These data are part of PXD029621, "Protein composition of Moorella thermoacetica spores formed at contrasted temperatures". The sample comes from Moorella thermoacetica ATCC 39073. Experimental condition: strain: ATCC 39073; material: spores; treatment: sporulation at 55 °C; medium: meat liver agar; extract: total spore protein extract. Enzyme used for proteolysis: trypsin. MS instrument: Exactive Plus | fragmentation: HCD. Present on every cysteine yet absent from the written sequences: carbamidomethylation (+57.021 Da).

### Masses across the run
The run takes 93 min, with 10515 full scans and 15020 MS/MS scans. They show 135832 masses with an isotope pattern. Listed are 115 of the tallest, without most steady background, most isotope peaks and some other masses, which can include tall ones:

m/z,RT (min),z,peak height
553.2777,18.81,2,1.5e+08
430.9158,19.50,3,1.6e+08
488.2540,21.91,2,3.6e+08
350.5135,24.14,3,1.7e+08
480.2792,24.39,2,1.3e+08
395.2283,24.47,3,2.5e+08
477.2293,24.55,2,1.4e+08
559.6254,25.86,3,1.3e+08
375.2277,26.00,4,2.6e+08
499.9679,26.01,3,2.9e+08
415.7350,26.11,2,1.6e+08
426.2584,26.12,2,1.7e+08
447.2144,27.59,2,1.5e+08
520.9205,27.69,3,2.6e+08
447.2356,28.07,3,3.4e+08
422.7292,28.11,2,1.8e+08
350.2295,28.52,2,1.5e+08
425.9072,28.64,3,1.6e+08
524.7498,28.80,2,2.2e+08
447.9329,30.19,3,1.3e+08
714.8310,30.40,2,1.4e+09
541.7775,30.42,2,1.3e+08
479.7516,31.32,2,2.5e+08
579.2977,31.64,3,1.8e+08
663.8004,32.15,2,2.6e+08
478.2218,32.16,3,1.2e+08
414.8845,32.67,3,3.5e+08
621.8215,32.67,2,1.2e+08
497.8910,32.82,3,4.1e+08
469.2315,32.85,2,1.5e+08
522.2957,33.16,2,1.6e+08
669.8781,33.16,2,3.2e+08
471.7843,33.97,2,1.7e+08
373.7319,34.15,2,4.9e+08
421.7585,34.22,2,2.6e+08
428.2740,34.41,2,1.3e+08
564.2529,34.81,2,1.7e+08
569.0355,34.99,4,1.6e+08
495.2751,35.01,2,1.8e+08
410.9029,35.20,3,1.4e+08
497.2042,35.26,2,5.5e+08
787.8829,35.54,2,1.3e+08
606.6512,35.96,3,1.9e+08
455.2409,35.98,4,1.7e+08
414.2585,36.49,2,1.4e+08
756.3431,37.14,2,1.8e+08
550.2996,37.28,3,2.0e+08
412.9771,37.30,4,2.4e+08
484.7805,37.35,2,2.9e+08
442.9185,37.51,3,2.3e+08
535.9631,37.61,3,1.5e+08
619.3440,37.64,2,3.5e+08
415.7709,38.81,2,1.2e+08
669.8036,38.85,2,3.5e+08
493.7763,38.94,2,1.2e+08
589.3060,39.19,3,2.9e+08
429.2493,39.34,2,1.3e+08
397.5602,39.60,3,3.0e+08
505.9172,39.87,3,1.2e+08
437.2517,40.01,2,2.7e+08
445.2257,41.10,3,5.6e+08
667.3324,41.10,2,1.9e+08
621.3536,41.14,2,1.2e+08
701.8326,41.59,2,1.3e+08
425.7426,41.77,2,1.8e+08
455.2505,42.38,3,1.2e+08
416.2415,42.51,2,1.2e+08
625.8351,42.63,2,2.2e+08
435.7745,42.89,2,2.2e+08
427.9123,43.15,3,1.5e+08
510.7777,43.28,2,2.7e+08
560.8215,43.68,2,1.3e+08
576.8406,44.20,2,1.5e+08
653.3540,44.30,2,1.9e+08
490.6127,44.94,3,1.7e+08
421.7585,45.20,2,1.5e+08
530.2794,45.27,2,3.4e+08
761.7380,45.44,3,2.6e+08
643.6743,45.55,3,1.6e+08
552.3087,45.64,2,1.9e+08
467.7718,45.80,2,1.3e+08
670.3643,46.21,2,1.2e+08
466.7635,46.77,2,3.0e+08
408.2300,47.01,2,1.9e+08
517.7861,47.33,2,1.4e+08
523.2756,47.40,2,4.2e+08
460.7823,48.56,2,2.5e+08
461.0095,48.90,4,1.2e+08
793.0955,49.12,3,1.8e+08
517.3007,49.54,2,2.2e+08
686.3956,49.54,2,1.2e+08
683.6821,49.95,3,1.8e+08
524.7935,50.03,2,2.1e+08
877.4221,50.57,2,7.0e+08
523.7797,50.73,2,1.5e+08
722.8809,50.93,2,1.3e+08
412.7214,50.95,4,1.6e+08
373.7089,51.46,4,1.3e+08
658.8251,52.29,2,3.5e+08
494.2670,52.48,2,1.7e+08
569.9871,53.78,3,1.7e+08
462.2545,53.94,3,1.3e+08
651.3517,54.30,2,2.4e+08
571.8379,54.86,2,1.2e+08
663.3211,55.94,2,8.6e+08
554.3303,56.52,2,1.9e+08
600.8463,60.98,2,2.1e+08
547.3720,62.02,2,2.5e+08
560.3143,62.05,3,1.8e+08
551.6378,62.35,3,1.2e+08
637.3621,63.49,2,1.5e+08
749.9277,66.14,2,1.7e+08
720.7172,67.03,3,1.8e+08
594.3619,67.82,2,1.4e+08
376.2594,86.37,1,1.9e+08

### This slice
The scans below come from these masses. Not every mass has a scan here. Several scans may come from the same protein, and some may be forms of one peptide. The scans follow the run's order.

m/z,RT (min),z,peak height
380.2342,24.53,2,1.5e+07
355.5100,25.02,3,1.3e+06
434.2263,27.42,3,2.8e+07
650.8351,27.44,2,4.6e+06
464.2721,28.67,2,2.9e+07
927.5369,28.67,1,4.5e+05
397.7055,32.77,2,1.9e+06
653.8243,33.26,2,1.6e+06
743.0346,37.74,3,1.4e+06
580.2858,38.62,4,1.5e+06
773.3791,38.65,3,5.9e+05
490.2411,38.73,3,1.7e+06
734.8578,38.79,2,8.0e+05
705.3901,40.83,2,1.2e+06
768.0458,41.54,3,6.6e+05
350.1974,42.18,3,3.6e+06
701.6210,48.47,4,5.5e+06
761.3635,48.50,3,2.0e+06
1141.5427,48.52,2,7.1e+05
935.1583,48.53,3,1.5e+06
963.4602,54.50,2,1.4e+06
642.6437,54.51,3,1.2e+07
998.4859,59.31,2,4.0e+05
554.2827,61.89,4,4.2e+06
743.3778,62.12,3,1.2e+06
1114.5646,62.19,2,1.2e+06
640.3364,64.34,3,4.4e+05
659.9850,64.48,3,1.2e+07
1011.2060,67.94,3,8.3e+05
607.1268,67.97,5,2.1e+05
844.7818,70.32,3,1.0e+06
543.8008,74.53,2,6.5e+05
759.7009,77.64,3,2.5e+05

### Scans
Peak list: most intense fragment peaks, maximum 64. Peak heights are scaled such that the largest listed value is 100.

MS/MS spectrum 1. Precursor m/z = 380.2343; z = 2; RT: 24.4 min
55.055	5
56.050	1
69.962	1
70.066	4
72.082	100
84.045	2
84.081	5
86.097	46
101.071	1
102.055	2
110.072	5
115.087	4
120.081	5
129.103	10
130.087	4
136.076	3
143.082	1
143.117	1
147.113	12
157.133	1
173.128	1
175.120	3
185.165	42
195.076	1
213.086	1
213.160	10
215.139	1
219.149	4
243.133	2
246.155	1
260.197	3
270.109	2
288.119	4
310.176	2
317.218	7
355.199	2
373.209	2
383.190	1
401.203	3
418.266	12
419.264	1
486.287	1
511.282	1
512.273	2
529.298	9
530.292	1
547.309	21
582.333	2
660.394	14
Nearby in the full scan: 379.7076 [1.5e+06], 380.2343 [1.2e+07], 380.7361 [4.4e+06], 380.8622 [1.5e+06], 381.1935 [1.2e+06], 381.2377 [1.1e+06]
Leading candidate: VLETGLK
Estimated confidence: low
Other contenders: VLETGIK (low)
Source protein: ATP synthase subunit beta (atpD, Q2RFX9)
Identified fragments for the leading candidate: 72.082: V immonium, 84.045: E-H2O immonium, 84.081: K-NH3 immonium, 86.097: L/I immonium, 102.055: E immonium, 129.103: y(1)-H2O, 130.087: y(1)-NH3, 147.113: y(1), 185.165: a(2), 213.160: b(2), 215.139: LE-CO internal, 243.133: LE internal, 260.197: y(2), 270.109: ETG-H2O internal, 288.119: ETG internal, 317.218: y(3), 401.203: LETG internal, 418.266: y(4), 529.298: y(5)-H2O, 547.309: y(5), 660.394: y(6)

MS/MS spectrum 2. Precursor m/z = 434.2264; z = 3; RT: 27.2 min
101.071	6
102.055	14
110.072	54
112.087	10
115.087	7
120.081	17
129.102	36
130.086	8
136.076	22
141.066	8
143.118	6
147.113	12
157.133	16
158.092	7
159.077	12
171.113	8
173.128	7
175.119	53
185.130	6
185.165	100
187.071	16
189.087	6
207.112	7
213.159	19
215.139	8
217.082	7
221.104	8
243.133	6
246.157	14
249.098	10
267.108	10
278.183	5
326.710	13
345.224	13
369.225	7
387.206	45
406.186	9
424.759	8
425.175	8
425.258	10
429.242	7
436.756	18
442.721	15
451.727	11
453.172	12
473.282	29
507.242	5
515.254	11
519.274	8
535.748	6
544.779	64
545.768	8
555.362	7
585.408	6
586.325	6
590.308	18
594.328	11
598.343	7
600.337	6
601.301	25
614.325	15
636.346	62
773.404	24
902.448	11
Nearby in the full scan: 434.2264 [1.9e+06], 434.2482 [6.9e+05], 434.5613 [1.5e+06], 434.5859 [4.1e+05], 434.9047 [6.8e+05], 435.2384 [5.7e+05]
Leading candidate: VLGEEHYQVAR
Estimated confidence: high
Source protein: ATP synthase subunit beta (atpD, Q2RFX9)
Identified fragments: 101.071: Q immonium, 102.055: E immonium, 110.072: H immonium, 112.087: R-NH3 immonium, 136.076: Y immonium, 143.118: LG-CO internal, 158.092: y(1)-NH3, 159.077: GE-CO internal, 171.113: LG internal, 175.119: y(1), 185.165: a(2), 187.071: GE internal, 213.159: b(2), 246.157: y(2), 249.098: EH-H2O internal, 267.108: EH internal, 345.224: y(3), 387.206: y(6)++, 442.721: y(7)-H2O++, 451.727: y(7)++, 453.172: GEEH internal, 473.282: y(4), 507.242: y(8)-H2O++, 601.301: y(10)++, 636.346: y(5), 773.404: y(6), 902.448: y(7)

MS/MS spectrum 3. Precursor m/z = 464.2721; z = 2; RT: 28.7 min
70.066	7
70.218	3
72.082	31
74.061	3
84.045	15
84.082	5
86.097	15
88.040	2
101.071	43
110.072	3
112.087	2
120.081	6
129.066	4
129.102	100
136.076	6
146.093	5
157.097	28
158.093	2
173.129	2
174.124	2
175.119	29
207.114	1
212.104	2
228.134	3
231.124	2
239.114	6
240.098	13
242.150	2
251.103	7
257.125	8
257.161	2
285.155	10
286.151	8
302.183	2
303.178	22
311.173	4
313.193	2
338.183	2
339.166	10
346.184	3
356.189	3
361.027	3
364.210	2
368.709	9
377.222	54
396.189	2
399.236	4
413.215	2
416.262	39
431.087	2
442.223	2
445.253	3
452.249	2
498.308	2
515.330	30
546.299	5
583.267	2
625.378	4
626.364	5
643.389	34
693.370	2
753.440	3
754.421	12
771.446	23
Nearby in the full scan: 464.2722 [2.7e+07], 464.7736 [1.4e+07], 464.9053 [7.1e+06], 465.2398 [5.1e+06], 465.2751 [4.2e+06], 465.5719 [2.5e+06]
Leading candidate: GVQQVLQR
Estimated confidence: high
Source protein: ATP synthase subunit beta (atpD, Q2RFX9)
Identified fragments: 72.082: V immonium, 84.045: Q-NH3 immonium, 86.097: L/I immonium, 101.071: Q immonium, 112.087: R-NH3 immonium, 129.102: a(2), 157.097: b(2), 158.093: y(1)-NH3, 175.119: y(1), 228.134: VQ internal, 242.150: LQ internal, 257.125: QQ internal, 257.161: a(3), 285.155: b(3), 286.151: y(2)-NH3, 303.178: y(2), 396.189: b(4)-NH3, 399.236: y(3)-NH3, 413.215: b(4), 416.262: y(3), 498.308: y(4)-NH3, 515.330: y(4), 626.364: y(5)-NH3, 643.389: y(5), 754.421: y(6)-NH3, 771.446: y(6)
Probably mixed in: DYGKHVFTVGNR/3 at m/z 464.91, with 346.184: y(3), 445.253: y(4), 546.299: y(5), 693.370: y(6)

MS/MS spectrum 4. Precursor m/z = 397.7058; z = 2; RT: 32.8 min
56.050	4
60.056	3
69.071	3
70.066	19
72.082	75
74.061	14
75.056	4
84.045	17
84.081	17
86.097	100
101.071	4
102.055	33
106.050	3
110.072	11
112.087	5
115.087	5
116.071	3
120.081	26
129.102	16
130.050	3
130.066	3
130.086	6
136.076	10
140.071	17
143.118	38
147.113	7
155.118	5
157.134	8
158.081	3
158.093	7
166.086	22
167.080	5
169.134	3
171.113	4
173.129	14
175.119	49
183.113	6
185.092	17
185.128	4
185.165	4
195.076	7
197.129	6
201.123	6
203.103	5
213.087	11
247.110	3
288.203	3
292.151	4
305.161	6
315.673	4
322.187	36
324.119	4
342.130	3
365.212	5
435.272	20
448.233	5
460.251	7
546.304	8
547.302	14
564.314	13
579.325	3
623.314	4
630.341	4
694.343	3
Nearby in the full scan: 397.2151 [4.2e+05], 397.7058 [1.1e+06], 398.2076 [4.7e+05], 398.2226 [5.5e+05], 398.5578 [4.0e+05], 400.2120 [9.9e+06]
Leading candidate: SGAGVEFK
Estimated confidence: fairly high
Source protein: Uncharacterized protein (MOTE_09830, A0A1J5NVE6, Neomoorella thermoacetica)
Identified fragments: 72.082: V immonium, 84.045: E-H2O immonium, 84.081: K-NH3 immonium, 102.055: E immonium, 120.081: F immonium, 129.102: y(1)-H2O, 130.086: y(1)-NH3, 147.113: y(1), 579.325: y(5)

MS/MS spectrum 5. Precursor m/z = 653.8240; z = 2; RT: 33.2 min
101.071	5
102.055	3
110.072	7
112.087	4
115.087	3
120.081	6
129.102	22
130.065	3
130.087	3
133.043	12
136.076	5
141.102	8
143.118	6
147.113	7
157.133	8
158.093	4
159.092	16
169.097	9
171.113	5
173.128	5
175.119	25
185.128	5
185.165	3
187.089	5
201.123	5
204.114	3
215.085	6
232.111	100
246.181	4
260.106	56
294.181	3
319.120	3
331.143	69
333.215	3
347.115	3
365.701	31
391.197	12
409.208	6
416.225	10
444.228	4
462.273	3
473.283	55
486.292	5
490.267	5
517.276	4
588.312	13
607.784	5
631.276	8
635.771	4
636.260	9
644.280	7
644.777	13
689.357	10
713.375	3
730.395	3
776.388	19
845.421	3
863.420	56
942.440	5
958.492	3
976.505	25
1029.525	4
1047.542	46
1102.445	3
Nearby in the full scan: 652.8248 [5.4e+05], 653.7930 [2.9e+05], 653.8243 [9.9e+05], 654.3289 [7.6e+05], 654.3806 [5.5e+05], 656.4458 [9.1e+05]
Leading candidate: CVALSSTDGLQR
Estimated confidence: high
Source protein: ATP synthase subunit beta (atpD, Q2RFX9)
Identified fragments: 101.071: Q immonium, 112.087: R-NH3 immonium, 133.043: a(1), 143.118: VA-CO internal, 157.133: AL-CO internal, 158.093: y(1)-NH3, 171.113: VA internal, 173.128: LS-CO internal, 175.119: y(1), 185.128: AL internal, 201.123: LS internal, 232.111: a(2), 260.106: b(2), 331.143: b(3), 444.228: b(4), 473.283: y(4), 588.312: y(5), 689.357: y(6), 776.388: y(7), 863.420: y(8), 958.492: y(9)-H2O, 976.505: y(9), 1029.525: y(10)-H2O, 1047.542: y(10)

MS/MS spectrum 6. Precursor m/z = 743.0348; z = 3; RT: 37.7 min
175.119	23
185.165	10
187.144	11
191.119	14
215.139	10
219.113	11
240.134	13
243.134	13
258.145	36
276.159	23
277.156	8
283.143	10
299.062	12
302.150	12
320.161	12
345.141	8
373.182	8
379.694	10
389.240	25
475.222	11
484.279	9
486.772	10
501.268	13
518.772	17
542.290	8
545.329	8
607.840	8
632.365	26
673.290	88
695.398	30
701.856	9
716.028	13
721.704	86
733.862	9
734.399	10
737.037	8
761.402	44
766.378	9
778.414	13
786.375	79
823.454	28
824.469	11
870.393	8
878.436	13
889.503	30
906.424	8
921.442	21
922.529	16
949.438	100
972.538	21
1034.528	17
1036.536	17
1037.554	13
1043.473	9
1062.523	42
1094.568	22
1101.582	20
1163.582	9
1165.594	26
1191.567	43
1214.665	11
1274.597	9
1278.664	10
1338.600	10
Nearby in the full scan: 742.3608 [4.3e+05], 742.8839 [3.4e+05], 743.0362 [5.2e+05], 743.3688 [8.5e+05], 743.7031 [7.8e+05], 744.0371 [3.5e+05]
Leading candidate: TREGNDLYLEM(ox)KESGVLEK
Estimated confidence: high
Source protein: ATP synthase subunit beta (atpD, Q2RFX9)
Identified fragments: 215.139: LE-CO internal, 243.134: LE internal, 258.145: y(2)-H2O, 276.159: y(2), 277.156: LY internal, 389.240: y(3), 475.222: b(8)++, 486.772: y(9)-CH4SO++, 518.772: y(9)++, 545.329: y(5), 632.365: y(6), 673.290: b(6), 721.704: prec-CH4SO+++, 737.037: prec-H2O+++, 761.402: y(7), 786.375: b(7), 870.393: b(15)++, 889.503: y(8), 921.442: a(8), 949.438: b(8), 972.538: y(9)-CH4SO, 1034.528: a(9), 1036.536: y(9), 1062.523: b(9), 1101.582: y(10)-CH4SO, 1191.567: b(10), 1214.665: y(11)-CH4SO, 1274.597: b(11)-CH4SO, 1278.664: y(11), 1338.600: b(11)

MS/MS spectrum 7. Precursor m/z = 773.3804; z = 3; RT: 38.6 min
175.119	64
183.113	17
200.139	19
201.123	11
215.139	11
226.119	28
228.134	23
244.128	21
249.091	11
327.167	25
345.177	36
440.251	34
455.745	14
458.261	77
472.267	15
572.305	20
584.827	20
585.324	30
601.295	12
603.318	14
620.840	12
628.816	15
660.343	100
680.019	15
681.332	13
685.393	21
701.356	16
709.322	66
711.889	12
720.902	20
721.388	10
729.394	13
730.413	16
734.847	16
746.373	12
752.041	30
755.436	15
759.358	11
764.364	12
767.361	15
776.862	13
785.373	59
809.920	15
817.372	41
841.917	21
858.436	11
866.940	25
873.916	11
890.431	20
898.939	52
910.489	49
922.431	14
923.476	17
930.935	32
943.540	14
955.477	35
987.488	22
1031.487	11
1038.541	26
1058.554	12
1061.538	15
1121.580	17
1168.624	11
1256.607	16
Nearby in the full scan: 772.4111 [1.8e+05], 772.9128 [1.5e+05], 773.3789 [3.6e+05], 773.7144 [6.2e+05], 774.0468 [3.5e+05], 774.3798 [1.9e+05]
Leading candidate: TDKINITM(ox)EAM(ox)QHLGNNTVR
Estimated confidence: high
Source protein: ATP synthase subunit beta (atpD, Q2RFX9)
Identified fragments: 175.119: y(1), 183.113: TV-H2O internal, 200.139: IN-CO internal, 201.123: TV internal, 215.139: IT internal, 228.134: IN internal, 244.128: DK internal, 249.091: TM(ox) internal, 327.167: b(3)-H2O, 345.177: b(3), 440.251: b(4)-H2O, 455.745: y(8)++, 458.261: b(4), 572.305: b(5), 603.318: y(5), 628.816: y(11)++, 660.343: y(6), 685.393: b(6), 701.356: y(18)+++, 752.041: prec-CH4SO+++, 785.373: y(14)-CH4SO++, 817.372: y(14)++, 841.917: y(15)-CH4SO++, 873.916: y(15)++, 898.939: y(16)-CH4SO++, 910.489: y(8), 922.431: y(16)-NH3++, 930.935: y(16)++, 955.477: y(17)-CH4SO++, 987.488: y(17)++, 1038.541: y(9), 1121.580: y(10)-CH4SO, 1256.607: y(11)

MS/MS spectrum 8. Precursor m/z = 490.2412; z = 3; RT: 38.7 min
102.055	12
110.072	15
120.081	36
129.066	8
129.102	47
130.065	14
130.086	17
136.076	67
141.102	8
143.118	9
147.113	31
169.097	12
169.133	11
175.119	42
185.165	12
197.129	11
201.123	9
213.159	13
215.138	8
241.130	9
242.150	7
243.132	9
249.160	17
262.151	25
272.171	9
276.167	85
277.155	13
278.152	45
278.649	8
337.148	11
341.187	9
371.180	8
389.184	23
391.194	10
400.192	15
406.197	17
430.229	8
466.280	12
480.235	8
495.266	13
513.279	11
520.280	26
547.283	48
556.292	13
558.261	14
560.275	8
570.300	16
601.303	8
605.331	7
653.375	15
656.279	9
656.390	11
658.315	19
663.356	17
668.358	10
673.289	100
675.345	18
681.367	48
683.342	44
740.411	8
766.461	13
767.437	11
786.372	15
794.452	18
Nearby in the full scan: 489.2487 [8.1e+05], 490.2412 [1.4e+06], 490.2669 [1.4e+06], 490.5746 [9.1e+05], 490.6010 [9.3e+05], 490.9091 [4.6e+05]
Relative to scan 6, the neutral mass is about 758.38 Da lighter. Shared peaks include that scan's b(6) and b(7). Shifted by that mass: that scan's y(9) to 278.152 (y(2) here), y(11) to 520.280 (y(4) here).
Leading candidate: TREGNDLYLEMK
Estimated confidence: high
Source protein: ATP synthase subunit beta (atpD, Q2RFX9)
Identified fragments: 102.055: E immonium, 129.102: y(1)-H2O, 130.086: y(1)-NH3, 136.076: Y immonium, 147.113: y(1), 241.130: b(2)-NH3, 278.152: y(2), 337.148: b(6)++, 389.184: y(3)-H2O, 406.197: YLE internal, 520.280: y(4), 558.261: b(5), 673.289: b(6), 683.342: y(5), 786.372: b(7)
Probably mixed in: ENRIPALQGVDTR/3 at m/z 490.27, with 175.119: y(1), 276.167: y(2), 391.194: y(3), 400.192: b(3), 513.279: b(4), 547.283: y(5), 675.345: y(6), 681.367: b(6), 794.452: b(7)

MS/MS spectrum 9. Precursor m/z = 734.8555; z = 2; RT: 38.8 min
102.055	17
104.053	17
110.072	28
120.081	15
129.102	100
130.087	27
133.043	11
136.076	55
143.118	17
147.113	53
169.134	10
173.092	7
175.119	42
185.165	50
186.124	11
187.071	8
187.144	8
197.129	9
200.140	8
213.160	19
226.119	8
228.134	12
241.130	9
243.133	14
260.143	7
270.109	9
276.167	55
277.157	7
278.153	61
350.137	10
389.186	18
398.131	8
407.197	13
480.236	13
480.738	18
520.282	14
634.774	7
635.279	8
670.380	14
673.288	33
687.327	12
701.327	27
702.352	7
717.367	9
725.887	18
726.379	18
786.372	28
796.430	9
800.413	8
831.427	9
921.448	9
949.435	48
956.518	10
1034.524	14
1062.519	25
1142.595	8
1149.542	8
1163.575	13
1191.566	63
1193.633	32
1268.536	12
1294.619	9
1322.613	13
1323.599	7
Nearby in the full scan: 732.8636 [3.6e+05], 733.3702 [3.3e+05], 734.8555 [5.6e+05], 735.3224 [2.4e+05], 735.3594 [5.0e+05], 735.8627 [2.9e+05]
The same neutral mass as scan 8, in a different charge state and at about the same time. Recurring here: that scan's b(6), b(7), y(1), y(2) and y(4).
Leading candidate: TREGNDLYLEMK
Estimated confidence: high
Source protein: ATP synthase subunit beta (atpD, Q2RFX9)
Identified fragments: 102.055: E immonium, 104.053: M immonium, 129.102: y(1)-H2O, 130.087: y(1)-NH3, 136.076: Y immonium, 147.113: y(1), 241.130: b(2)-NH3, 260.143: y(2)-H2O, 278.153: y(2), 389.186: y(3)-H2O, 407.197: y(3), 520.282: y(4), 673.288: b(6), 786.372: b(7), 796.430: y(6), 921.448: a(8), 949.435: b(8), 1034.524: a(9), 1062.519: b(9), 1163.575: a(10), 1191.566: b(10), 1322.613: b(11)

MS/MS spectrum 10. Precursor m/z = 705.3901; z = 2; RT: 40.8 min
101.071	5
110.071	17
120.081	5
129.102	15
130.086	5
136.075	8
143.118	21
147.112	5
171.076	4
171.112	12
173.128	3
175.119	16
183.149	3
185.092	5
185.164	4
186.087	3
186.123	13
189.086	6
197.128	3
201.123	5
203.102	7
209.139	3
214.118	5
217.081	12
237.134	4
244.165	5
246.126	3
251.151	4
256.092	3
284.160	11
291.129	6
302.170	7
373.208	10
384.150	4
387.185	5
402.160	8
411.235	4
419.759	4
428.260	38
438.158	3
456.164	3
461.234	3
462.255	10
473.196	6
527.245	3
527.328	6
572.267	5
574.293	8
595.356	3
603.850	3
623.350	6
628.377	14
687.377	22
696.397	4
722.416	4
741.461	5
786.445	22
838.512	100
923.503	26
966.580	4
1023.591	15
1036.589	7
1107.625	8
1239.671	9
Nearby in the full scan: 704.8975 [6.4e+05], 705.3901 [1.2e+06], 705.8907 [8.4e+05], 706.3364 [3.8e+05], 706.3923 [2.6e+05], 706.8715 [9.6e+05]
Leading candidate: AVDTGQPITVPVGR
Estimated confidence: high
Source protein: ATP synthase subunit beta (atpD, Q2RFX9)
Identified fragments: 101.071: Q immonium, 143.118: a(2), 171.112: b(2), 173.128: TV-CO internal, 175.119: y(1), 186.087: GQ internal, 189.086: DT-CO internal, 197.128: VP internal, 201.123: TV internal, 217.081: DT internal, 387.185: b(4), 402.160: DTGQ internal, 411.235: y(4)-NH3, 419.759: y(8)++, 428.260: y(4), 527.328: y(5), 572.267: b(6), 628.377: y(6), 741.461: y(7), 838.512: y(8), 966.580: y(9), 1023.591: y(10), 1239.671: y(12)

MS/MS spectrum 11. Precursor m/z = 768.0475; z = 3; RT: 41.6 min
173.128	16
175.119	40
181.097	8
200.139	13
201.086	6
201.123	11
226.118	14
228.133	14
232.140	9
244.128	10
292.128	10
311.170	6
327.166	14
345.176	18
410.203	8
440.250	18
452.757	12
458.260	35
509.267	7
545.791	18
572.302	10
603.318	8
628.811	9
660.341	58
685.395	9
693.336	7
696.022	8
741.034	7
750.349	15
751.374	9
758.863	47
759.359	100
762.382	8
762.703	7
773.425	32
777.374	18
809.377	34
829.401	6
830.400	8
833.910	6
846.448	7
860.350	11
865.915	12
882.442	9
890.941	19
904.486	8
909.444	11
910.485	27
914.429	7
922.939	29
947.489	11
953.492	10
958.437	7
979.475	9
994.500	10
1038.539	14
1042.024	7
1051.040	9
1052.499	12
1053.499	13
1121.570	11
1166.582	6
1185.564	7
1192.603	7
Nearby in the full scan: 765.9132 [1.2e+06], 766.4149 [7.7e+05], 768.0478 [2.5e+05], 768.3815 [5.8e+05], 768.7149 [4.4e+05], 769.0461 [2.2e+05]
Compared with scan 7, the neutral mass is about 16.00 Da lighter. Recurring here: that scan's b(5), b(6), y(1), y(5), y(6), y(8), y(9) and y(11)++. Shifted by that mass, divided by the ion's charge: that scan's y(14)++ to 809.377, y(15)++ to 865.915, y(16)++ to 922.939, y(17)++ to 979.475, y(18)+++ to 696.022.
Leading candidate: TDKINITMEAM(ox)QHLGNNTVR
Estimated confidence: high
Source protein: ATP synthase subunit beta (atpD, Q2RFX9)
Identified fragments: 173.128: TV-CO internal, 175.119: y(1), 200.139: IN-CO internal, 201.086: EA internal, 201.123: TV internal, 228.133: IN internal, 244.128: DK internal, 327.166: b(3)-H2O, 345.176: b(3), 440.250: b(4)-H2O, 458.260: b(4), 572.302: b(5), 603.318: y(5), 628.811: y(11)++, 660.341: y(6), 685.395: b(6), 693.336: y(12)++, 696.022: y(18)+++, 750.349: y(13)-NH3++, 758.863: y(13)++, 762.382: prec-NH3+++, 773.425: y(7), 777.374: y(14)-CH4SO++, 809.377: y(14)++, 865.915: y(15)++, 890.941: y(16)-CH4SO++, 910.485: y(8), 914.429: y(16)-NH3++, 922.939: y(16)++, 979.475: y(17)++, 1038.539: y(9), 1185.564: y(10)

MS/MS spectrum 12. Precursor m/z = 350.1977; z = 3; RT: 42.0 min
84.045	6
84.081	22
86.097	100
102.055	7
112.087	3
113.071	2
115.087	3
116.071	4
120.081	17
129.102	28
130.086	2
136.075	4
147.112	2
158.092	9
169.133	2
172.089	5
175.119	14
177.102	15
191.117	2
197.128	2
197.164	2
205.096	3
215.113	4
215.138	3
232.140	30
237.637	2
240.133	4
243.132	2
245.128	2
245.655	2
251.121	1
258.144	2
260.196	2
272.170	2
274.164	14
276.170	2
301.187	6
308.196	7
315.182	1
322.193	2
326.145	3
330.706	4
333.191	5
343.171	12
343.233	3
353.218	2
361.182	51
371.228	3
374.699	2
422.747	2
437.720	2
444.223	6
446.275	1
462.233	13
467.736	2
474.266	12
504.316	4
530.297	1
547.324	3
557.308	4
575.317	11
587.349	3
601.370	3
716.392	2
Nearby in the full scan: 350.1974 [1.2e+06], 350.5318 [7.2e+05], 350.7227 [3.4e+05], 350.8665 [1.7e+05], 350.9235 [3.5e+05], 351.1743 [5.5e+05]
Leading candidate: GFKEILEGR
Estimated confidence: high
Source protein: ATP synthase subunit beta (atpD, Q2RFX9)
Identified fragments: 84.045: E-H2O immonium, 84.081: K-NH3 immonium, 86.097: L/I immonium, 102.055: E immonium, 112.087: R-NH3 immonium, 120.081: F immonium, 158.092: y(1)-NH3, 172.089: y(3)-H2O++, 175.119: y(1), 177.102: a(2), 205.096: b(2), 215.113: y(2)-NH3, 215.138: EI-CO internal, 232.140: y(2), 237.637: y(4)++, 240.133: KE-H2O internal, 243.132: EI internal, 258.144: KE internal, 276.170: FK internal, 315.182: b(3)-H2O, 333.191: b(3), 343.171: y(3)-H2O, 353.218: KEI-H2O internal, 361.182: y(3), 371.228: KEI internal, 422.747: y(7)++, 444.223: b(4)-H2O, 462.233: b(4), 474.266: y(4), 547.324: a(5), 557.308: b(5)-H2O, 575.317: b(5), 587.349: y(5), 716.392: y(6)

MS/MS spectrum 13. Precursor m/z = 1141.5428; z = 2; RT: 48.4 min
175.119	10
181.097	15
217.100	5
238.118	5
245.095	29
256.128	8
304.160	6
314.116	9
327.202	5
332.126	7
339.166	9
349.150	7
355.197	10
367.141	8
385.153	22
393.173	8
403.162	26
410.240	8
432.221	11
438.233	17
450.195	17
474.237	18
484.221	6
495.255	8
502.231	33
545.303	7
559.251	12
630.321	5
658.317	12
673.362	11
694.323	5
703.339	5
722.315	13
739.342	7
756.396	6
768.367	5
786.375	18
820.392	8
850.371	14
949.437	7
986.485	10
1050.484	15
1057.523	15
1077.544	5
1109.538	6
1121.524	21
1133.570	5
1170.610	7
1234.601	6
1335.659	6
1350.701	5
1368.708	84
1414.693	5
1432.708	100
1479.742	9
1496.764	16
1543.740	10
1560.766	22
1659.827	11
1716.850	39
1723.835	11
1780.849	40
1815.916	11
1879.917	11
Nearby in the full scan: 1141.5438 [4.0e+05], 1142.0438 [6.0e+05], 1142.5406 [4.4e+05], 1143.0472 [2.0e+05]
Leading candidate: M(ox)PSAVGYQPTLATEM(ox)GALQER
Estimated confidence: high
Source protein: ATP synthase subunit beta (atpD, Q2RFX9)
Identified fragments: 175.119: y(1), 181.097: b(2)-CH4SO, 217.100: a(2), 238.118: PSA-H2O internal, 245.095: b(2), 256.128: PSA internal, 304.160: y(2), 314.116: b(3)-H2O, 332.126: b(3), 339.166: b(4)-CH4SO, 349.150: GYQ internal, 355.197: PSAV internal, 385.153: b(4)-H2O, 403.162: b(4), 432.221: y(3), 438.233: b(5)-CH4SO, 474.237: a(5), 484.221: b(5)-H2O, 495.255: b(6)-CH4SO, 502.231: b(5), 545.303: y(4), 559.251: b(6), 658.317: b(7)-CH4SO, 673.362: y(6), 694.323: a(7), 722.315: b(7), 756.396: y(7)-CH4SO, 786.375: b(8)-CH4SO, 820.392: y(7), 850.371: b(8), 949.437: y(8), 986.485: y(9)-CH4SO, 1050.484: y(9), 1057.523: y(10)-CH4SO, 1109.538: prec-CH4SO++, 1121.524: y(10), 1170.610: y(11)-CH4SO, 1234.601: y(11), 1335.659: y(12), 1368.708: y(13)-CH4SO, 1414.693: y(13)-H2O, 1432.708: y(13), 1496.764: y(14)-CH4SO, 1543.740: y(14)-NH3, 1560.766: y(14), 1659.827: y(15)-CH4SO, 1716.850: y(16)-CH4SO, 1723.835: y(15), 1780.849: y(16), 1815.916: y(17)-CH4SO, 1879.917: y(17)

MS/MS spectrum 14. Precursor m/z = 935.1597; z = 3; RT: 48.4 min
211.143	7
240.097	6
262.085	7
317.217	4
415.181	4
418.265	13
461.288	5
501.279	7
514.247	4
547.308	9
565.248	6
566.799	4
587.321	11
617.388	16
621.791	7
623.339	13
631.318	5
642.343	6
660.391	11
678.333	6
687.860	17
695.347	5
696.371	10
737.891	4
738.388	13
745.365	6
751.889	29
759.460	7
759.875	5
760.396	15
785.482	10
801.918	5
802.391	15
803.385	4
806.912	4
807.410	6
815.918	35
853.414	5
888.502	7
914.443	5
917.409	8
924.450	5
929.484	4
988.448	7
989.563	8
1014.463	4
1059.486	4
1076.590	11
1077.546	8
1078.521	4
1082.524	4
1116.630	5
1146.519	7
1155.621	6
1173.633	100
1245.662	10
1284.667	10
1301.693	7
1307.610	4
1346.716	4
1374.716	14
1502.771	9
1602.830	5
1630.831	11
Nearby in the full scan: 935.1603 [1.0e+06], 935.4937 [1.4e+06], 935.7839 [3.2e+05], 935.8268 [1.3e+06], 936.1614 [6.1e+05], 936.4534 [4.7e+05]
Leading candidate: LPIHRPAPSFEEQQPSTEVLETGIK
Estimated confidence: high
Source protein: ATP synthase subunit beta (atpD, Q2RFX9)
Identified fragments: 211.143: b(2), 317.217: y(3), 415.181: PSTE internal, 418.265: y(4), 461.288: b(4), 514.247: PSTEV internal, 547.308: y(5), 587.321: y(11)++, 617.388: b(5), 623.339: b(11)++, 642.343: y(12)-H2O++, 660.391: y(6), 687.860: b(12)++, 751.889: b(13)++, 759.460: y(7), 785.482: b(7), 806.912: b(14)-H2O++, 807.410: b(14)-NH3++, 815.918: b(14)++, 888.502: y(8), 929.484: prec-NH3+++, 1076.590: y(10), 1116.630: b(10), 1155.621: y(11)-H2O, 1173.633: y(11), 1245.662: b(11), 1284.667: y(12)-NH3, 1301.693: y(12), 1346.716: a(12), 1374.716: b(12), 1502.771: b(13), 1602.830: a(14), 1630.831: b(14)

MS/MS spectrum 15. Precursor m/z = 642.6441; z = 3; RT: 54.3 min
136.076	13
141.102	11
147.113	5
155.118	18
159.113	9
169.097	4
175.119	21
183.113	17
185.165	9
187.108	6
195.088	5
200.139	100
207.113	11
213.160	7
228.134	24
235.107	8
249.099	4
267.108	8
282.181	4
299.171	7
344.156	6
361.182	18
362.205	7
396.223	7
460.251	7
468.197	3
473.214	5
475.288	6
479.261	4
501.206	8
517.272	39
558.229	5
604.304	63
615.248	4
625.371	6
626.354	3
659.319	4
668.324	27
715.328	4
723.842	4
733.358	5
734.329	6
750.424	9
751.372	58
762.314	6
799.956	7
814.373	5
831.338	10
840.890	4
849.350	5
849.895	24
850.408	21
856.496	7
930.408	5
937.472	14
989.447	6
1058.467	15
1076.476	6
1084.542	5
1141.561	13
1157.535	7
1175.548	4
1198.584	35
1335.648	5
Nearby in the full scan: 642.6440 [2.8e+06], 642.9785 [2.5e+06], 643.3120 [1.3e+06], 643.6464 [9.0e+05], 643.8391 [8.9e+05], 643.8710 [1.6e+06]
Leading candidate: NIAYEHGGFSVFSGVGER
Estimated confidence: high
Source protein: ATP synthase subunit beta (atpD, Q2RFX9)
Identified fragments: 136.076: Y immonium, 159.113: SV-CO internal, 169.097: SV-H2O internal, 175.119: y(1), 187.108: SV internal, 195.088: HG internal, 200.139: a(2), 207.113: AY-CO internal, 228.134: b(2), 235.107: AY internal, 249.099: EH-H2O internal, 267.108: EH internal, 299.171: b(3), 344.156: y(3)-NH3, 361.182: y(3), 460.251: y(4), 501.206: AYEH internal, 517.272: y(5), 604.304: y(6), 659.319: y(13)-H2O++, 668.324: y(13)++, 723.842: y(14)-H2O++, 733.358: y(7)-H2O, 751.372: y(7), 814.373: y(15)++, 840.890: y(16)-H2O++, 849.895: y(16)++, 937.472: y(9), 989.447: b(9), 1058.467: b(10)-H2O, 1076.476: b(10), 1084.542: y(10), 1141.561: y(11), 1157.535: b(11)-H2O, 1175.548: b(11), 1198.584: y(12), 1335.648: y(13)

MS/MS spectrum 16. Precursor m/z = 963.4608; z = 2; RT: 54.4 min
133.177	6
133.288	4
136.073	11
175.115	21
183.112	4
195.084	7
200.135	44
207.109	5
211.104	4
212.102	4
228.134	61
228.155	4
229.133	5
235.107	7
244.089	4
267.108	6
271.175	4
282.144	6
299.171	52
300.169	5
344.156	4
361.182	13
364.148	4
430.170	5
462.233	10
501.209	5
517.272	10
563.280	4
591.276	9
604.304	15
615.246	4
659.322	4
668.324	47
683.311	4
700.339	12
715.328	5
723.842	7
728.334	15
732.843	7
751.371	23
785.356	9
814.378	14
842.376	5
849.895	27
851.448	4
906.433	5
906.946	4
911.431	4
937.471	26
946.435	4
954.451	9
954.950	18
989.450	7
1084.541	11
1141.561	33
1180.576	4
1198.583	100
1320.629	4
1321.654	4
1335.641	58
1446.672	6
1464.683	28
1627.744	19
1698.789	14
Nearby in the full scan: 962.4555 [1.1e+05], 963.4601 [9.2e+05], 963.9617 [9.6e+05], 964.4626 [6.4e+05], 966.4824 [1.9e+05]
Same neutral mass as scan 15, at another charge and at about the same time. Shared peaks include that scan's y(9), y(10), y(11), y(12), y(13), y(13)++, y(15)++ and y(16)++.
Leading candidate: NIAYEHGGFSVFSGVGER
Estimated confidence: high
Source protein: ATP synthase subunit beta (atpD, Q2RFX9)
Identified fragments: 228.134: b(2), 235.107: AY internal, 267.108: EH internal, 271.175: a(3), 282.144: b(3)-NH3, 299.171: b(3), 344.156: y(3)-NH3, 361.182: y(3), 364.148: AYE internal, 430.170: YEH internal, 462.233: b(4), 501.209: AYEH internal, 517.272: y(5), 563.280: a(5), 591.276: b(5), 604.304: y(6), 659.322: y(13)-H2O++, 668.324: y(13)++, 700.339: a(6), 723.842: y(14)-H2O++, 728.334: b(6), 732.843: y(14)++, 751.371: y(7), 785.356: b(7), 814.378: y(15)++, 842.376: b(8), 849.895: y(16)++, 906.433: y(17)++, 937.471: y(9), 954.451: prec-H2O++, 954.950: prec-NH3++, 989.450: b(9), 1084.541: y(10), 1141.561: y(11), 1180.576: y(12)-H2O, 1198.583: y(12), 1335.641: y(13), 1446.672: y(14)-H2O, 1464.683: y(14), 1627.744: y(15), 1698.789: y(16)

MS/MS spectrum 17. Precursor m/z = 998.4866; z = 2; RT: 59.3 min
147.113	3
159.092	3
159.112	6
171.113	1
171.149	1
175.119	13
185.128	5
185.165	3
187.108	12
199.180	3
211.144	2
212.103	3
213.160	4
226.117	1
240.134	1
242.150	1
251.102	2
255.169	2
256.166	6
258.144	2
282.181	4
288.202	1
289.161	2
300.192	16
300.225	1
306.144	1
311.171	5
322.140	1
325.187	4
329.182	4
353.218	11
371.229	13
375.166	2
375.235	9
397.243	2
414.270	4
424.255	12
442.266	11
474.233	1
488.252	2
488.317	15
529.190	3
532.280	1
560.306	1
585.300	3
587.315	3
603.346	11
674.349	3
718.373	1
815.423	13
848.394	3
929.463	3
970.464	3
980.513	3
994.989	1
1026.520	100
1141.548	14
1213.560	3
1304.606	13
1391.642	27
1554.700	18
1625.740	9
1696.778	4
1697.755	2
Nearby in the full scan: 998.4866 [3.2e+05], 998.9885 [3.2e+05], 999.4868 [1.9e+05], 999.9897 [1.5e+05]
Leading candidate: SVLAAYSYDPNPDDISIR
Estimated confidence: very low
Other contenders: SVLAAYSYDPNPDDISLR (very low); SVLAAYSYDPNPDDLSIR (very low)
Source protein: Citrate synthase (Moth_1122, Q2RJF3)
Identified fragments for the leading candidate: 159.112: a(2), 175.119: y(1), 185.128: LA internal, 185.165: VL-CO internal, 187.108: b(2), 212.103: PN internal, 213.160: VL internal, 251.102: YS internal, 256.166: LAA internal, 282.181: b(3)-H2O, 288.202: y(2), 300.192: b(3), 306.144: AAY internal, 322.140: AYS internal, 353.218: b(4)-H2O, 371.229: b(4), 375.235: y(3), 414.270: a(5), 424.255: b(5)-H2O, 442.266: b(5), 488.317: y(4), 529.190: YSYD internal, 587.315: b(6)-H2O, 603.346: y(5), 674.349: b(7)-H2O, 718.373: y(6), 815.423: y(7), 929.463: y(8), 1026.520: y(9), 1141.548: y(10), 1304.606: y(11), 1391.642: y(12), 1554.700: y(13), 1625.740: y(14), 1696.778: y(15)

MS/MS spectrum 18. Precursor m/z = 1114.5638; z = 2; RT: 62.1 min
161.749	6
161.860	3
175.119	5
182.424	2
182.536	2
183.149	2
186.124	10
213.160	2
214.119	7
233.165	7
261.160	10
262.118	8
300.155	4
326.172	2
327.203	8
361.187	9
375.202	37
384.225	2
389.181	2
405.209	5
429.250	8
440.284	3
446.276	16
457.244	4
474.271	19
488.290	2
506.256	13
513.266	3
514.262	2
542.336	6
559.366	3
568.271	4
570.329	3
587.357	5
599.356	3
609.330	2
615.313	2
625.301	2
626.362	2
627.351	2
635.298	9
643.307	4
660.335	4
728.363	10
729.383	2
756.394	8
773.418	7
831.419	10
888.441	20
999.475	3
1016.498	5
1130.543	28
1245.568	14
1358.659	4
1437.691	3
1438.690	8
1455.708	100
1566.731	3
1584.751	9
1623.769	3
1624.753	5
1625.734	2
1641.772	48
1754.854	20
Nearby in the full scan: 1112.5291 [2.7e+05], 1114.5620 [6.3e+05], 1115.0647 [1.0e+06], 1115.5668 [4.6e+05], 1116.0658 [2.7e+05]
Leading candidate: LFNVLGEPIDNQGPVETTER
Estimated confidence: high
Source protein: ATP synthase subunit beta (atpD, Q2RFX9)
Identified fragments: 175.119: y(1), 186.124: NV-CO internal, 213.160: VL internal, 214.119: NV internal, 233.165: a(2), 261.160: b(2), 262.118: FN internal, 300.155: LGE internal, 326.172: PID internal, 327.203: NVL internal, 361.187: FNV internal, 375.202: b(3), 384.225: NVLG internal, 405.209: y(3), 446.276: a(4), 457.244: b(4)-NH3, 474.271: b(4), 506.256: y(4), 568.271: PIDNQ internal, 570.329: b(5)-NH3, 587.357: b(5), 626.362: b(6)-H2O, 627.351: b(6)-NH3, 635.298: y(5), 728.363: y(13)++, 756.394: b(7)-NH3, 773.418: b(7), 831.419: y(7), 888.441: y(8), 999.475: y(9)-NH3, 1016.498: y(9), 1130.543: y(10), 1245.568: y(11), 1358.659: y(12), 1437.691: y(13)-H2O, 1438.690: y(13)-NH3, 1455.708: y(13), 1566.731: y(14)-H2O, 1584.751: y(14), 1623.769: y(15)-H2O, 1624.753: y(15)-NH3, 1641.772: y(15), 1754.854: y(16)

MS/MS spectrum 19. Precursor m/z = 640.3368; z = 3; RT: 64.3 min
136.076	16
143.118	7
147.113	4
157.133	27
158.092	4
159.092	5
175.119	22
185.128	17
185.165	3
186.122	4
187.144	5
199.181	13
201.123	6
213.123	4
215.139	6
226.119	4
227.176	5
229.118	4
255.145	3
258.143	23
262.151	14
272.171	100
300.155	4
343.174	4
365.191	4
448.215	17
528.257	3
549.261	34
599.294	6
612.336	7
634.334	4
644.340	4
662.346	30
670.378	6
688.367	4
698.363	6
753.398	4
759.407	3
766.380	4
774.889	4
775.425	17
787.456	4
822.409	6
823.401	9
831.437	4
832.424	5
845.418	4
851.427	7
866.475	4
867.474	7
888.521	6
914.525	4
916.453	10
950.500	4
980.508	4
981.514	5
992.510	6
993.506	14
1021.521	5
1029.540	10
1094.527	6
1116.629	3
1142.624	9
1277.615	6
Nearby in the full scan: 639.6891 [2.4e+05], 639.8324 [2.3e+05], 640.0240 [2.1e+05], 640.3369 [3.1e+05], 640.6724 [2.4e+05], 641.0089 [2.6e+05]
Leading candidate: SGLIYGIGHAVYTLSDPR
Estimated confidence: fairly high
Source protein: Citrate synthase (Moth_1122, Q2RJF3)
Identified fragments: 136.076: Y immonium, 158.092: y(1)-NH3, 175.119: y(1), 255.145: y(2)-NH3, 258.143: b(3), 272.171: y(2), 365.191: GIGH internal, 599.294: y(11)-H2O++, 634.334: prec-H2O+++, 688.367: y(6), 766.380: y(14)-NH3++, 774.889: y(14)++, 831.437: y(15)++, 851.427: y(7), 950.500: y(8), 1021.521: y(9)
Probably mixed in: AIAQTGMKDILILTGESR/3 at m/z 639.69, with 185.128: b(2), 262.151: y(2), 448.215: y(4), 549.261: y(5), 662.346: y(6), 775.425: y(7), 888.521: y(8), 916.453: b(9), 1029.540: b(10), 1116.629: y(10), 1142.624: b(11)

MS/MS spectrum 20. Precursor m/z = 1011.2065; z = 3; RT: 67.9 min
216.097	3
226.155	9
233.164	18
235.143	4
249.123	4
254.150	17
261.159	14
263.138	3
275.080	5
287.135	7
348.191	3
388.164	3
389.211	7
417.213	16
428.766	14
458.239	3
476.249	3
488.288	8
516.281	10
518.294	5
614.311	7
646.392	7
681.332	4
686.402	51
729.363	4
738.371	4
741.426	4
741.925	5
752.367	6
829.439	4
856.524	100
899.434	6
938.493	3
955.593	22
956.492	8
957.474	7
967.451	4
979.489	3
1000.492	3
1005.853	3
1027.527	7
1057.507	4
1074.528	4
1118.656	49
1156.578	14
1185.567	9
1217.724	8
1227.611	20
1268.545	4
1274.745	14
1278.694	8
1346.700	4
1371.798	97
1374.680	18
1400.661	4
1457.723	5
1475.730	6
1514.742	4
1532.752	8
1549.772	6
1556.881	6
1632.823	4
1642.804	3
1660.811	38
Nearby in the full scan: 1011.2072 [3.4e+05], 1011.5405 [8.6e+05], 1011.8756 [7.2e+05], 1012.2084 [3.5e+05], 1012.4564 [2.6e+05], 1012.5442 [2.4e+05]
Leading candidate: FLSQPFHVAEAFTGQPGVYVPLKETIR
Estimated confidence: high
Source protein: ATP synthase subunit beta (atpD, Q2RFX9)
Identified fragments: 216.097: SQ internal, 233.164: a(2), 235.143: VY-CO internal, 249.123: FT internal, 254.150: PGV internal, 261.159: b(2), 263.138: VY internal, 287.135: TGQ internal, 348.191: b(3), 417.213: PGVY internal, 428.766: y(7)++, 458.239: b(4)-H2O, 476.249: b(4), 516.281: PGVYV internal, 518.294: y(4), 614.311: b(11)++, 646.392: y(5), 681.332: PFHVAE internal, 686.402: y(12)++, 729.363: b(13)-H2O++, 738.371: b(13)++, 741.426: y(13)-H2O++, 741.925: y(13)-NH3++, 856.524: y(7), 899.434: b(17)-NH3++, 938.493: b(8)-H2O, 955.593: y(8), 956.492: b(8), 957.474: b(18)++, 1027.527: b(9), 1118.656: y(9), 1156.578: b(10), 1217.724: y(10), 1227.611: b(11), 1274.745: y(11), 1278.694: y(23)++, 1371.798: y(12), 1374.680: b(12), 1457.723: b(13)-H2O, 1475.730: b(13), 1514.742: b(14)-H2O, 1532.752: b(14), 1556.881: y(14), 1632.823: a(15), 1642.804: b(15)-H2O, 1660.811: b(15)

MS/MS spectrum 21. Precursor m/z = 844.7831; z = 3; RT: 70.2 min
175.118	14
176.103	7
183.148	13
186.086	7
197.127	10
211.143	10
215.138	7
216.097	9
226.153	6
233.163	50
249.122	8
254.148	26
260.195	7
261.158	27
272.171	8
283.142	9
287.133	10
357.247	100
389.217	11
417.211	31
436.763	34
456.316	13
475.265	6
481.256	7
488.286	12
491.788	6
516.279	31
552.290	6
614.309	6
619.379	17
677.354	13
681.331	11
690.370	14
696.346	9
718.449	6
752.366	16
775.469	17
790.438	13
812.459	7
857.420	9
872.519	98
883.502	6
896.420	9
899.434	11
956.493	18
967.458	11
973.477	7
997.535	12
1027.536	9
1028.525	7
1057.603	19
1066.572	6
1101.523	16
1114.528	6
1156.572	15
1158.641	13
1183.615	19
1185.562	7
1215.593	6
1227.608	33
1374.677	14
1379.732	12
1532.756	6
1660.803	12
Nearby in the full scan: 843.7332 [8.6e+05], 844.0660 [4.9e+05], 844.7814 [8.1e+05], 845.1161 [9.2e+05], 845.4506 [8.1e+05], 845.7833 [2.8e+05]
Against scan 20, this peptide measures about 499.27 Da lighter. The peaks in common include that scan's b(8), b(9), b(10), b(11), b(11)++, b(12), b(14) and b(15). Moved by the same mass: that scan's y(7) to 357.247 (y(3) here), y(8) to 456.316 (y(4) here), y(9) to 619.379 (y(5) here), y(10) to 718.449 (y(6) here), y(11) to 775.469 (y(7) here).
Leading candidate: FLSQPFHVAEAFTGQPGVYVPLK
Estimated confidence: high
Source protein: ATP synthase subunit beta (atpD, Q2RFX9)
Identified fragments: 183.148: PL-CO internal, 186.086: GQ internal, 197.127: VP internal, 211.143: PL internal, 216.097: SQ internal, 233.163: a(2), 249.122: FT internal, 254.148: PGV internal, 260.195: y(2), 261.158: b(2), 287.133: TGQ internal, 357.247: y(3), 417.211: PGVY internal, 436.763: y(8)++, 456.316: y(4), 481.256: PFHV internal, 516.279: PGVYV internal, 552.290: PFHVA internal, 614.309: b(11)++, 619.379: y(5), 681.331: PFHVAE internal, 718.449: y(6), 775.469: y(7), 857.420: b(7), 872.519: y(8), 899.434: b(17)-NH3++, 956.493: b(8), 1027.536: b(9), 1057.603: y(10), 1156.572: b(10), 1158.641: y(11), 1227.608: b(11), 1374.677: b(12), 1532.756: b(14), 1660.803: b(15)

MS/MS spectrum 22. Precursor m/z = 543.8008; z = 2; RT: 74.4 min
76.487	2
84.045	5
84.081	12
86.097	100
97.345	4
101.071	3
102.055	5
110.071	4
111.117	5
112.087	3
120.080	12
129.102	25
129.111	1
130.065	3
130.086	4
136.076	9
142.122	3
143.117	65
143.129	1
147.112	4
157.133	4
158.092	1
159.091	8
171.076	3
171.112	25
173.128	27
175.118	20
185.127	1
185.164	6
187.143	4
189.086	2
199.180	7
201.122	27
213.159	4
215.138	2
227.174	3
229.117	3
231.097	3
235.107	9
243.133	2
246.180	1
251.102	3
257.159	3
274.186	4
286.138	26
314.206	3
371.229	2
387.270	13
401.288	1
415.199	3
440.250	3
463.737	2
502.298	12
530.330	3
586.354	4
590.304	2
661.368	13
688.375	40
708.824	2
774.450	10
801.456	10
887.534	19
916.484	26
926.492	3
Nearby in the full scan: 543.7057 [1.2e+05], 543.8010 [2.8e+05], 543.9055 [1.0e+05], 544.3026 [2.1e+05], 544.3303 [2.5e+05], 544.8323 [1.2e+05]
Leading candidate: GIDIWDIVR
Estimated confidence: high
Source protein: Citrate synthase (Moth_1122, Q2RJF3)
Identified fragments: 86.097: L/I immonium, 112.087: R-NH3 immonium, 129.111: R immonium, 143.117: a(2), 158.092: y(1)-NH3, 159.091: W immonium, 171.112: b(2), 175.118: y(1), 185.164: IV-CO internal, 213.159: IV internal, 229.117: ID internal, 257.159: y(2)-NH3, 274.186: y(2), 286.138: b(3), 387.270: y(3), 415.199: DIW internal, 502.298: y(4), 688.375: y(5), 801.456: y(6), 916.484: y(7)
Probably mixed in: TVLIMELIR/2 at m/z 544.33, with 201.122: b(2), 314.206: b(3), 401.288: y(3), 530.330: y(4), 661.368: y(5), 774.450: y(6), 887.534: y(7)

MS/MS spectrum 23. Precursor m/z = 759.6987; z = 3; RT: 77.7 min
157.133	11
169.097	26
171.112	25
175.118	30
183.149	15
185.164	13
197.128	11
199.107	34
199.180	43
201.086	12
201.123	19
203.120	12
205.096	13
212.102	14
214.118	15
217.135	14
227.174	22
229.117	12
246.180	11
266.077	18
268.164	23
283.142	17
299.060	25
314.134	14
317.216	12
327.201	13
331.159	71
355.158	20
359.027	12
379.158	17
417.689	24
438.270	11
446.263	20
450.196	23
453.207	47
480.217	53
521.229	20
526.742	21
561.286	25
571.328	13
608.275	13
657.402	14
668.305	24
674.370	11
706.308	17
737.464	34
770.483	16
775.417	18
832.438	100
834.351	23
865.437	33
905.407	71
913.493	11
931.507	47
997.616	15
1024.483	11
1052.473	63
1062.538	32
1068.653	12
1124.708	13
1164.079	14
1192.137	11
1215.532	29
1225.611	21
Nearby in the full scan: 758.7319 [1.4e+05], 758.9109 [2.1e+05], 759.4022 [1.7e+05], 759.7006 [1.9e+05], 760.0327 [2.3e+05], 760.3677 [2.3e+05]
Leading candidate: HDNLPEQAFYMVGTIDEAVK
Estimated confidence: high
Source protein: ATP synthase subunit beta (atpD, Q2RFX9)
Identified fragments: 171.112: AV internal, 201.086: EA internal, 201.123: ID-CO internal, 229.117: ID internal, 246.180: y(2), 317.216: y(3), 355.158: PEQ internal, 417.689: b(7)++, 446.263: y(4), 453.207: b(8)++, 480.217: b(4), 526.742: b(9)++, 561.286: y(5), 608.275: b(10)++, 674.370: y(6), 706.308: b(6), 775.417: y(7), 832.438: y(8), 905.407: b(8), 913.493: y(9)-H2O, 931.507: y(9), 1024.483: a(9), 1052.473: b(9), 1062.538: y(10), 1215.532: b(10), 1225.611: y(11)

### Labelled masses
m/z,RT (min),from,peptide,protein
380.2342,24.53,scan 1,VLETGLK (I or L uncertain),atpD
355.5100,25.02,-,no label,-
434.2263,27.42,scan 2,VLGEEHYQVAR,atpD
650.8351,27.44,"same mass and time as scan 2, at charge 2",VLGEEHYQVAR,atpD
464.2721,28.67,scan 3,GVQQVLQR,atpD
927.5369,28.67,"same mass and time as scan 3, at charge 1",GVQQVLQR,atpD
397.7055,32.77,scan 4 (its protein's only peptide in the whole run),SGAGVEFK,Uncharacterized protein (A0A1J5NVE6) (rests on one peptide)
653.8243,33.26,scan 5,CVALSSTDGLQR,atpD
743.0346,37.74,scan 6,TREGNDLYLEM(ox)KESGVLEK,atpD
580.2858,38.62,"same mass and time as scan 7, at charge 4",TDKINITM(ox)EAM(ox)QHLGNNTVR,atpD
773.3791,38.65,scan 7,TDKINITM(ox)EAM(ox)QHLGNNTVR,atpD
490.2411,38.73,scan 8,TREGNDLYLEMK,atpD
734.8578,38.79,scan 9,TREGNDLYLEMK,atpD
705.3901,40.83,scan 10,AVDTGQPITVPVGR,atpD
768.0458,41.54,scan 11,TDKINITMEAM(ox)QHLGNNTVR,atpD
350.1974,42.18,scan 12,GFKEILEGR,atpD
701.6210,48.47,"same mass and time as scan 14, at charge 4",LPIHRPAPSFEEQQPSTEVLETGIK,atpD
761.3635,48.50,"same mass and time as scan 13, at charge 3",M(ox)PSAVGYQPTLATEM(ox)GALQER,atpD
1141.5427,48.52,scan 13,M(ox)PSAVGYQPTLATEM(ox)GALQER,atpD
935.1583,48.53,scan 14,LPIHRPAPSFEEQQPSTEVLETGIK,atpD
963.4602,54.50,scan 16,NIAYEHGGFSVFSGVGER,atpD
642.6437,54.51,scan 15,NIAYEHGGFSVFSGVGER,atpD
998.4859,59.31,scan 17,SVLAAYSYDPNPDDISIR (I or L uncertain),Citrate synthase (Q2RJF3)
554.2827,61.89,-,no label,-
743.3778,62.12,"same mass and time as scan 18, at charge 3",LFNVLGEPIDNQGPVETTER,atpD
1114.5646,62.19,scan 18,LFNVLGEPIDNQGPVETTER,atpD
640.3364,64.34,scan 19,SGLIYGIGHAVYTLSDPR,Citrate synthase (Q2RJF3)
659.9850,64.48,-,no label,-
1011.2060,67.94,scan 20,FLSQPFHVAEAFTGQPGVYVPLKETIR,atpD
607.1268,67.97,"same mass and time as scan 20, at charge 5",FLSQPFHVAEAFTGQPGVYVPLKETIR,atpD
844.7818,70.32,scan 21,FLSQPFHVAEAFTGQPGVYVPLK,atpD
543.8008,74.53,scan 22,GIDIWDIVR,Citrate synthase (Q2RJF3)
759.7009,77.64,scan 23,HDNLPEQAFYMVGTIDEAVK,atpD

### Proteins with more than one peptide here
- Scans 1, 2, 3, 5, 6, 7, 8, 9, 10, 11, 12, 13, 14, 15, 16, 18, 20, 21 and 23: 16 peptides of ATP synthase subunit beta (atpD, Q2RFX9). These scans cover residues 34-65, 69-82, 88-132, 166-202, 263-283, 350-368 and 401-456 of its 462 residues.
- Scans 17, 19 and 22: 3 peptides of Citrate synthase (Moth_1122, Q2RJF3). These scans cover residues 73-81, 146-163 and 318-335 of its 448 residues.